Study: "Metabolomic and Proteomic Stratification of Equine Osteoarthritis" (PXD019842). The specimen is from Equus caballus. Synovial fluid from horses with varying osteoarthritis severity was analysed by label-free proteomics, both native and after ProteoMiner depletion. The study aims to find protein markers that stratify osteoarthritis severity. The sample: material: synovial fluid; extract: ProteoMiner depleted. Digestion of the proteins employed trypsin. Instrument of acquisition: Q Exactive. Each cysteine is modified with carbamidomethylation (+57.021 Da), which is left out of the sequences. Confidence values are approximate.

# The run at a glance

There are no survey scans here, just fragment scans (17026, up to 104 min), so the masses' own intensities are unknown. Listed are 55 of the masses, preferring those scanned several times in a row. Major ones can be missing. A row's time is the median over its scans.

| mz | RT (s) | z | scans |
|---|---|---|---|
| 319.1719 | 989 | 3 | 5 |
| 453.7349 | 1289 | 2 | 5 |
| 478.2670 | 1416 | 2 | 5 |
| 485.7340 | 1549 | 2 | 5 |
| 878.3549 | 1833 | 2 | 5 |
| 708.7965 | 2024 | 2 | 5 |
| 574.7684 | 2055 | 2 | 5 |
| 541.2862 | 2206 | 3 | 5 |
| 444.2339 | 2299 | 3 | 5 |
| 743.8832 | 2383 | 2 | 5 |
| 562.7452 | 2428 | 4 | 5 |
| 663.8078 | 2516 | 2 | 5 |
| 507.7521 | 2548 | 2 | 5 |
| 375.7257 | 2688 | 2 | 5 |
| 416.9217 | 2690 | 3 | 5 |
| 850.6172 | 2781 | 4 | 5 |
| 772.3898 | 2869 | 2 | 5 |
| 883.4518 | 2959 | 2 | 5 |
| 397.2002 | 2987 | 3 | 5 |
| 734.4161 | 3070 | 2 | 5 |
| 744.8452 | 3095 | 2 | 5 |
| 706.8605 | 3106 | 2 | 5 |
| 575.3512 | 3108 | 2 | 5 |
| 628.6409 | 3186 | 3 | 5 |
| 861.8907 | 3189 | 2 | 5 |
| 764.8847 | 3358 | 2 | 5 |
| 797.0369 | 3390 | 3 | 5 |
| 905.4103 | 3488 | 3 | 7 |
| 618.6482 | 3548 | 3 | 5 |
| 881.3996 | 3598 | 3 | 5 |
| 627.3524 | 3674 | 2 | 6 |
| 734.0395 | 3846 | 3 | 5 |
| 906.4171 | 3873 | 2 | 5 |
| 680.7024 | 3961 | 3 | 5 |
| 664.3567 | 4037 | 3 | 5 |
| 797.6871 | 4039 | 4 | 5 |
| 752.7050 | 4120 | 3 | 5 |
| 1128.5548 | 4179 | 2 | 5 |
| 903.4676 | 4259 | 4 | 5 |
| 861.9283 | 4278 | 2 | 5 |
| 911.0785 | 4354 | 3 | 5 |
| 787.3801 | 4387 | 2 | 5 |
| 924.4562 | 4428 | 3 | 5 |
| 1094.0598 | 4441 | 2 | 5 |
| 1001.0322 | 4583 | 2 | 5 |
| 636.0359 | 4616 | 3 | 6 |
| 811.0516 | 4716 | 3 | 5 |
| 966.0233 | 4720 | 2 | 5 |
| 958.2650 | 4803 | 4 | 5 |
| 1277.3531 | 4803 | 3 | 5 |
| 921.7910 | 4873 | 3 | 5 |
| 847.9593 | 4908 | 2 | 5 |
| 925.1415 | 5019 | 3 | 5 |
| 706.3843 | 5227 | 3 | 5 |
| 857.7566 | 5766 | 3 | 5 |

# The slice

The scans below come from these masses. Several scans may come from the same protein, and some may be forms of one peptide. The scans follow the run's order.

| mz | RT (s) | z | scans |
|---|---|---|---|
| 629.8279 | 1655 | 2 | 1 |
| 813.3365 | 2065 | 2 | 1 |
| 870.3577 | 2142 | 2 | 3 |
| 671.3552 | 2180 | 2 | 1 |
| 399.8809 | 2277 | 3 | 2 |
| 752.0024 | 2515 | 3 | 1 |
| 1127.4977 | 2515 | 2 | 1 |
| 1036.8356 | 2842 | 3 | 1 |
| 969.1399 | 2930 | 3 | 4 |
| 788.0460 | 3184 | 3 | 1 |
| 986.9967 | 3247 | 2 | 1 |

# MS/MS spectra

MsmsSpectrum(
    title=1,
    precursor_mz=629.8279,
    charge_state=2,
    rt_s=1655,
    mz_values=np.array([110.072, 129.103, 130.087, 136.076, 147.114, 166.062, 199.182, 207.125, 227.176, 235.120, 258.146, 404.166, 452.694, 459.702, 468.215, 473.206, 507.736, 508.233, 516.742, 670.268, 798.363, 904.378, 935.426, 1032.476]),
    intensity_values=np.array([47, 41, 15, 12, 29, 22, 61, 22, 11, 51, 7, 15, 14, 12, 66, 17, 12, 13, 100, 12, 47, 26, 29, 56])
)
Candidate: LLPHADEVSQK plus a sodium ion in place of a proton (+21.982 Da), site not determined
Confidence: possible, 40%
Protein: Apolipoprotein A-IV (APOA4, A0A5F5PEE6), if the peptide is right
Matched peaks: 110.07 [imm H], 129.10 [y1-H2O], 130.09 [y1-NH3], 147.11 [y1], 199.18 [a2], 207.13 [internal PH-CO], 227.18 [b2], 235.12 [internal PH], 258.15 [y2-NH3], 459.70 [y8-NH3++], 468.22 [y8++], 507.74 [y9-H2O++], 508.23 [y9-NH3++], 516.74 [y9++], 935.43 [y8], 1032.48 [y9]

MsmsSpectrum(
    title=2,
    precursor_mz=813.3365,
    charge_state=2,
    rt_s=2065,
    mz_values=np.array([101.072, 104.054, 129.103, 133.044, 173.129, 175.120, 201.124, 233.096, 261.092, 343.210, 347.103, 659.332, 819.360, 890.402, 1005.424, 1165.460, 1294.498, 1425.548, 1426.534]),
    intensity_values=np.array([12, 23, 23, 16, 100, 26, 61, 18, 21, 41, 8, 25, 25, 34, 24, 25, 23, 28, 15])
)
Candidate: TVMECDACGMQPAR
Confidence: confident, 99%
Protein: Cartilage oligomeric matrix protein (COMP, F6U3D3)
Matched peaks: 101.07 [imm Q], 104.05 [imm M], 133.04 [imm C(cam)], 173.13 [a2], 175.12 [y1], 201.12 [b2], 233.10 [internal ME-CO], 261.09 [internal ME], 343.21 [y3], 347.10 [internal CDA], 659.33 [y6], 819.36 [y7], 890.40 [y8], 1005.42 [y9], 1165.46 [y10], 1294.50 [y11], 1425.55 [y12]

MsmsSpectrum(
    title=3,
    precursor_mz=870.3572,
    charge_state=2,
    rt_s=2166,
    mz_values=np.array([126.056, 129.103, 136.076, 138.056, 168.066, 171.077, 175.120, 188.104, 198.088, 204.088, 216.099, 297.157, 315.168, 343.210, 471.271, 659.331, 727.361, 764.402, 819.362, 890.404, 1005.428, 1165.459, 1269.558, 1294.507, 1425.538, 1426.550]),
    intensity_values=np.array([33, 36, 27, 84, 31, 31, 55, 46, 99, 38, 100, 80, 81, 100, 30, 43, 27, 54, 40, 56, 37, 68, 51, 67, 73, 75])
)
Relative to scan 2, the neutral mass is about 114.04 Da heavier. Shared peaks include that scan's y3, y6, y7, y8, y9, y10, y11 and y12. Shifted by that mass: scan 2's b2 to 315.17 (b3 here).
Candidate: NTVMECDACGMQPAR
Confidence: confident, 99%
Protein: Cartilage oligomeric matrix protein (COMP, F6U3D3)
Matched peaks: 175.12 [y1], 188.10 [a2], 198.09 [b2-H2O], 216.10 [b2], 297.16 [b3-H2O], 315.17 [b3], 343.21 [y3], 471.27 [y4], 659.33 [y6], 819.36 [y7], 890.40 [y8], 1005.43 [y9], 1165.46 [y10], 1294.51 [y11], 1425.54 [y12], 1426.55 [y12 isotope]

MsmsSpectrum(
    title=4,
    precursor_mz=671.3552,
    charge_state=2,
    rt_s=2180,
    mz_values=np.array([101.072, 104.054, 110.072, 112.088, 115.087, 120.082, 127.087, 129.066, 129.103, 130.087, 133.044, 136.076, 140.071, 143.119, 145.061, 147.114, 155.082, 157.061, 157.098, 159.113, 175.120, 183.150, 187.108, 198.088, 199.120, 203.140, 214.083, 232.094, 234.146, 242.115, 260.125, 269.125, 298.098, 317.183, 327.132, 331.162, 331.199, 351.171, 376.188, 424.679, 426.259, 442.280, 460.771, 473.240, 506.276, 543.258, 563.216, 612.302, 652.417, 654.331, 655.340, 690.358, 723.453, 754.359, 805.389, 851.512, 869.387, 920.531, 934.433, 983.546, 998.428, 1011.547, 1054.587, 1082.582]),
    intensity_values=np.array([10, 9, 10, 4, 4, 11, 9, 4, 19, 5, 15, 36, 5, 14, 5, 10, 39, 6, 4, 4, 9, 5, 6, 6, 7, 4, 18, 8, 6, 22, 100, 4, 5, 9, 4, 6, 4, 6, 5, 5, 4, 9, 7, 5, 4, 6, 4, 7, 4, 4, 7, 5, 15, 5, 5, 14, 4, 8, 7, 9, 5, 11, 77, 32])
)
Candidate: VSVRPLAQCAPGS
Confidence: confident, 99%
Protein: Cartilage oligomeric matrix protein (COMP, F6U3D3)
Matched peaks: 101.07 [imm Q], 112.09 [imm R-NH3], 133.04 [imm C(cam)], 145.06 [y2-H2O], 159.11 [a2], 187.11 [b2], 242.12 [y3-H2O], 260.13 [y3], 331.16 [y4], 426.26 [b8++], 442.28 [b4], 506.28 [b9++], 652.42 [b6], 723.45 [b7], 851.51 [b8], 983.55 [a9], 1011.55 [b9], 1054.59 [a10], 1082.58 [b10]

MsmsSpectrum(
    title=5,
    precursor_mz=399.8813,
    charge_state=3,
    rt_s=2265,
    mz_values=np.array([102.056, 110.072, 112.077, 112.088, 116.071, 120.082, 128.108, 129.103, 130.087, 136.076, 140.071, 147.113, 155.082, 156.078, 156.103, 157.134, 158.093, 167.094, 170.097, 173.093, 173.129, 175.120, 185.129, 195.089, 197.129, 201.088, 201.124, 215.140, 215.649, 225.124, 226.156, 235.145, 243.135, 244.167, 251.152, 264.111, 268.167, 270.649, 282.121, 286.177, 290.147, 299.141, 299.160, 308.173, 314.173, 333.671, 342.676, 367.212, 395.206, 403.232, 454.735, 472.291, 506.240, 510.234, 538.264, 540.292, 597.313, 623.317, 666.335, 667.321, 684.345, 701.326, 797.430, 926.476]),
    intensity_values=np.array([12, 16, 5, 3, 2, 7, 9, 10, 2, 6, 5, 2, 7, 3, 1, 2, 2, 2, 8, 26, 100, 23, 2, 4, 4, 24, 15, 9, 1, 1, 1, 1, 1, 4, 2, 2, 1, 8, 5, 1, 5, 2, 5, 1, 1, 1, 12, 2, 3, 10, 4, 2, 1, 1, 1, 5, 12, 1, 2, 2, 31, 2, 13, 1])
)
Candidate: SLAELSGHLDR
Confidence: confident, 99%
Protein: Apolipoprotein A-IV (APOA4, A0A5F5PEE6)
Matched peaks: 102.06 [imm E], 110.07 [imm H], 112.09 [imm R-NH3], 157.13 [internal LA-CO], 158.09 [y1-NH3], 167.09 [internal GH-CO], 173.09 [internal AE-CO], 173.13 [a2], 175.12 [y1], 185.13 [internal LA], 195.09 [internal GH], 201.09 [internal AE], 201.12 [b2], 215.14 [internal EL-CO], 225.12 [internal EL-H2O], 243.14 [internal EL], 244.17 [a3], 251.15 [internal HL], 264.11 [internal SGH-H2O], 270.65 [y4++], 282.12 [internal SGH], 290.15 [y2], 299.16 [y5++], 308.17 [internal GHL], 314.17 [internal LAE], 333.67 [y6-H2O++], 342.68 [y6++], 395.21 [internal LSGH], 403.23 [y3], 454.74 [y8-H2O++], 540.29 [y4], 597.31 [y5], 666.34 [y6-H2O], 667.32 [y6-NH3], 684.35 [y6], 797.43 [y7], 926.48 [y8]

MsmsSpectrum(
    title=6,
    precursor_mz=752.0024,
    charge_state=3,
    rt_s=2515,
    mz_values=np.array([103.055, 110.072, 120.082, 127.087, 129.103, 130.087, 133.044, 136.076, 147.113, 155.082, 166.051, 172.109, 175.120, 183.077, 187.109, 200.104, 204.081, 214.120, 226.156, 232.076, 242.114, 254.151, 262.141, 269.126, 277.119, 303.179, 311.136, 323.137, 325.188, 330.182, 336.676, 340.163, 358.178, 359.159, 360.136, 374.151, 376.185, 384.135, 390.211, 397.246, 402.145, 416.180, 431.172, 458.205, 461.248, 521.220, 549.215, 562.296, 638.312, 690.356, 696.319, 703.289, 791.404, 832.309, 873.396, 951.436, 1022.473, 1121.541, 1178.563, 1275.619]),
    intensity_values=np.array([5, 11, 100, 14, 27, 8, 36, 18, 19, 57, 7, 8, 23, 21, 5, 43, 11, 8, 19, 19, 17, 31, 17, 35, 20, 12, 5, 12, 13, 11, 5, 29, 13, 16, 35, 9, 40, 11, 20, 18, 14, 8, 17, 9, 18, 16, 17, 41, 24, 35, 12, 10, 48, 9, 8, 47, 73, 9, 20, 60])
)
Candidate: AQCAPGSCFPGVACTQTASGAR
Confidence: confident, 99%
Protein: Cartilage oligomeric matrix protein (COMP, F6U3D3)
Matched peaks: 120.08 [imm F], 127.09 [internal PG-CO], 133.04 [imm C(cam)], 155.08 [internal PG], 172.11 [a2], 175.12 [y1], 183.08 [b2-NH3], 200.10 [b2], 204.08 [internal CA-CO], 232.08 [internal CA], 242.11 [internal PGS], 254.15 [internal PGV], 303.18 [y3], 325.19 [internal PGVA], 336.68 [y7-H2O++], 360.14 [b3], 390.21 [y4], 402.15 [internal PGSC], 431.17 [b4], 461.25 [y5], 549.22 [internal PGSCF], 562.30 [y6], 638.31 [y13++], 690.36 [y7], 791.40 [y8], 832.31 [b8], 951.44 [y9], 1022.47 [y10], 1121.54 [y11], 1178.56 [y12], 1275.62 [y13]

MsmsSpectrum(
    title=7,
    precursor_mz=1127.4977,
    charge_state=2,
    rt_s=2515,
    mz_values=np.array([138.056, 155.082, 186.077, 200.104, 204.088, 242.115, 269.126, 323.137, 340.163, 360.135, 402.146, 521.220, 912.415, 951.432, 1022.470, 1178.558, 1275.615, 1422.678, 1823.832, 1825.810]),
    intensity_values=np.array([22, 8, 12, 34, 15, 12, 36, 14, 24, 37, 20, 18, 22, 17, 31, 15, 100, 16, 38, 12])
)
Same neutral mass as scan 6, at another charge and at about the same time. The peaks in common include that scan's b2, b3, y9, y10, y12 and y13.
Candidate: AQCAPGSCFPGVACTQTASGAR
Confidence: probable, 90%
Protein: Cartilage oligomeric matrix protein (COMP, F6U3D3)
Matched peaks: 155.08 [internal PG], 200.10 [b2], 242.12 [internal PGS], 360.14 [b3], 402.15 [internal PGSC], 912.42 [y18++], 951.43 [y9], 1022.47 [y10], 1178.56 [y12], 1275.62 [y13], 1422.68 [y14], 1823.83 [y18]

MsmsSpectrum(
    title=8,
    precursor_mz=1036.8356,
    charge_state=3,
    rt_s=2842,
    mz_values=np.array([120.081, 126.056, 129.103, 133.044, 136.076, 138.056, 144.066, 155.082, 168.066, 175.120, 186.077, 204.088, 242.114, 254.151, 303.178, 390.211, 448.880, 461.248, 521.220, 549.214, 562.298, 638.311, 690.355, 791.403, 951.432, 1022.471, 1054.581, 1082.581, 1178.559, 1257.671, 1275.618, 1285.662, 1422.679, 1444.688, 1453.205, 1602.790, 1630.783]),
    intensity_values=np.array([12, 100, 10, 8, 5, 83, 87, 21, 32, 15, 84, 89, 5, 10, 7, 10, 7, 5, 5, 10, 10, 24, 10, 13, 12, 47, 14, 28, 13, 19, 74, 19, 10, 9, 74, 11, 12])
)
Candidate: VSVRPLAQCAPGSCFPGVACTQTASGAR and O-linked sugar of composition HexNAc1 (+203.079 Da), position not fixed by the fragments
Confidence: probable, 90%
Protein: Cartilage oligomeric matrix protein (COMP, F6U3D3)
Matched peaks: 120.08 [imm F], 133.04 [imm C(cam)], 138.06 [ox HexNAc fragment], 144.07 [ox HexNAc fragment], 155.08 [internal PG], 168.07 [ox HexNAc-2H2O], 175.12 [y1], 186.08 [ox HexNAc-H2O], 204.09 [ox HexNAc], 242.11 [internal PGS], 254.15 [internal PGV], 303.18 [y3], 390.21 [y4], 461.25 [y5], 549.21 [internal PGSCF], 562.30 [y6], 638.31 [y13++], 690.36 [y7], 791.40 [y8], 951.43 [y9], 1022.47 [y10], 1054.58 [a10], 1082.58 [b10], 1178.56 [y12], 1275.62 [y13], 1422.68 [y14], 1453.21 [Y0++], 1602.79 [a15], 1630.78 [b15]

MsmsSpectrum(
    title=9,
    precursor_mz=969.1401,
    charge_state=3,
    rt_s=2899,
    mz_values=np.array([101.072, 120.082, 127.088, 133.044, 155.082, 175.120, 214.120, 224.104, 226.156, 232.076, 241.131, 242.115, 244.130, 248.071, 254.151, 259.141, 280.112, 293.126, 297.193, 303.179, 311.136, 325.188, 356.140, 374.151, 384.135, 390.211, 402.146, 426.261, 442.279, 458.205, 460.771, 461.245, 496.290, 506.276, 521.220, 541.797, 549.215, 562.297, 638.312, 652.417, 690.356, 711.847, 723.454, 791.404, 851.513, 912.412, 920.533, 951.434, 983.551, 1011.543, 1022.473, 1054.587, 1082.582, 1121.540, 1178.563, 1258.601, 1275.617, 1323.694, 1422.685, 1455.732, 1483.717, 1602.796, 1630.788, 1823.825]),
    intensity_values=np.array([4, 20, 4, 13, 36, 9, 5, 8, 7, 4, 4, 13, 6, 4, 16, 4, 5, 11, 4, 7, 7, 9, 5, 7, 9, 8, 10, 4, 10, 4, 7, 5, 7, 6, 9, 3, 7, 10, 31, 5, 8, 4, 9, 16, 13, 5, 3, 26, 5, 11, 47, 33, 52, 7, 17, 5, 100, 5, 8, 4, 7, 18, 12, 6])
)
Against scan 6, the neutral mass is about 651.41 Da heavier. Recurring here: that scan's y7, y8, y9, y10, y11, y12, y13 and y13++. Shifted by that mass: that scan's b2 to 851.51 (b8 here), b3 to 1011.54 (b9 here), b4 to 1082.58 (b10 here), b8 to 1483.72 (b14 here).
Candidate: VSVRPLAQCAPGSCFPGVACTQTASGAR
Confidence: confident, 99%
Protein: Cartilage oligomeric matrix protein (COMP, F6U3D3)
Matched peaks: 101.07 [imm Q], 120.08 [imm F], 127.09 [internal PG-CO], 133.04 [imm C(cam)], 155.08 [internal PG], 175.12 [y1], 224.10 [internal PGS-H2O], 232.08 [internal CA], 242.12 [internal PGS], 248.07 [internal SC], 254.15 [internal PGV], 303.18 [y3], 325.19 [internal PGVA], 390.21 [y4], 402.15 [internal PGSC], 426.26 [b8++], 442.28 [b4], 461.25 [y5], 506.28 [b9++], 541.80 [b10++], 549.22 [internal PGSCF], 562.30 [y6], 638.31 [y13++], 652.42 [b6], 690.36 [y7], 711.85 [y14++], 723.45 [b7], 791.40 [y8], 851.51 [b8], 912.41 [y18++], 951.43 [y9], 983.55 [a9], 1011.54 [b9], 1022.47 [y10], 1054.59 [a10], 1082.58 [b10], 1121.54 [y11], 1178.56 [y12], 1258.60 [b24++], 1275.62 [y13], 1323.69 [b13], 1422.69 [y14], 1455.73 [a14], 1483.72 [b14], 1602.80 [a15], 1630.79 [b15], 1823.83 [y18]

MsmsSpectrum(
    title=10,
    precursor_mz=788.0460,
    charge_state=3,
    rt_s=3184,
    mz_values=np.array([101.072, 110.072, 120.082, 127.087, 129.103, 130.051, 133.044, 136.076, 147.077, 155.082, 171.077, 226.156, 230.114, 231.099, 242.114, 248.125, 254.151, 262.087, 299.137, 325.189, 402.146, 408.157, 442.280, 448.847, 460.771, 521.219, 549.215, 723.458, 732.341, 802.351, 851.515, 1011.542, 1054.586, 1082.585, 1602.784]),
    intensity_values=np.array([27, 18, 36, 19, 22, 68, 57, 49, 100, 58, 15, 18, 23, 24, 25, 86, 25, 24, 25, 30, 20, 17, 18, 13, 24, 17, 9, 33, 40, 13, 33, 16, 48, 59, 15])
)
Relative to scan 9, this peptide measures about 543.28 Da lighter. Shared peaks include that scan's b4, b7, b8, b9 and b10. Moved by the same mass: that scan's y7 to 147.08 (y1 here), y8 to 248.13 (y2 here), y9 to 408.16 (y3 here), y13 to 732.34 (y7 here).
Candidate: VSVRPLAQCAPGSCFPGVACTQ
Confidence: probable, 90%
Protein: Cartilage oligomeric matrix protein (COMP, F6U3D3)
Matched peaks: 101.07 [imm Q], 120.08 [imm F], 127.09 [internal PG-CO], 130.05 [y1-NH3], 133.04 [imm C(cam)], 147.08 [y1], 155.08 [internal PG], 230.11 [y2-H2O], 231.10 [y2-NH3], 242.11 [internal PGS], 248.13 [y2], 254.15 [internal PGV], 262.09 [internal CT], 325.19 [internal PGVA], 402.15 [internal PGSC], 408.16 [y3], 442.28 [b4], 549.22 [internal PGSCF], 723.46 [b7], 732.34 [y7], 851.52 [b8], 1011.54 [b9], 1054.59 [a10], 1082.59 [b10]

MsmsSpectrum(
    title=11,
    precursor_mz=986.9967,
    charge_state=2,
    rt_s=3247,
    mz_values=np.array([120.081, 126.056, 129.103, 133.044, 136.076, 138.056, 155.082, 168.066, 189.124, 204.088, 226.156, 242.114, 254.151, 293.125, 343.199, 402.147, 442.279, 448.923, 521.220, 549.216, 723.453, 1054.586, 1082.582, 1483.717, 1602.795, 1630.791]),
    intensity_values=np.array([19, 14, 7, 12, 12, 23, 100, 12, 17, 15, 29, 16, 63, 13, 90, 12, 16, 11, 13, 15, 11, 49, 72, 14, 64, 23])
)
Against scan 10, the neutral mass is about 389.14 Da lighter. Shared peaks include scan 10's b4, b7 and b10. Shifted by that mass: that scan's y7 to 343.20 (y4 here).
Candidate: VSVRPLAQCAPGSCFPGVA
Confidence: probable, 90%
Protein: Cartilage oligomeric matrix protein (COMP, F6U3D3)
Matched peaks: 120.08 [imm F], 133.04 [imm C(cam)], 189.12 [y2], 242.11 [internal PGS], 254.15 [internal PGV], 343.20 [y4], 402.15 [internal PGSC], 442.28 [b4], 549.22 [internal PGSCF], 723.45 [b7], 1054.59 [a10], 1082.58 [b10], 1483.72 [b14], 1602.80 [a15], 1630.79 [b15]

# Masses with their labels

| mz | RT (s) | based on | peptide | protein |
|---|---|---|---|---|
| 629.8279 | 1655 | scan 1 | LLPHADEVSQK and a sodium ion in place of a proton (+21.982 Da), position not fixed by the fragments (only a guess) | APOA4, if the peptide is right |
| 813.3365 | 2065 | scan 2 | TVMECDACGMQPAR | COMP |
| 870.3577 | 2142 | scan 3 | NTVMECDACGMQPAR | COMP |
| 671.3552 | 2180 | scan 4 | VSVRPLAQCAPGS | COMP |
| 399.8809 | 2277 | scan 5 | SLAELSGHLDR | APOA4 |
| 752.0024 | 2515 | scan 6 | AQCAPGSCFPGVACTQTASGAR | COMP |
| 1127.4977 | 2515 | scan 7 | AQCAPGSCFPGVACTQTASGAR | COMP |
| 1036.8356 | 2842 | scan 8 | VSVRPLAQCAPGSCFPGVACTQTASGAR, carrying O-linked sugar of composition HexNAc1 (+203.079 Da) at an undetermined site | COMP |
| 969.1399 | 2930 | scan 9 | VSVRPLAQCAPGSCFPGVACTQTASGAR | COMP |
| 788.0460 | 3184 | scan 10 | VSVRPLAQCAPGSCFPGVACTQ | COMP |
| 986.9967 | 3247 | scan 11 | VSVRPLAQCAPGSCFPGVA | COMP |

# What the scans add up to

- Scans 2, 3, 4, 6, 7, 8, 9, 10 and 11: 7 peptides of Cartilage oligomeric matrix protein (COMP, F6U3D3). These scans cover residues 69-83 and 87-114 of its 761 residues.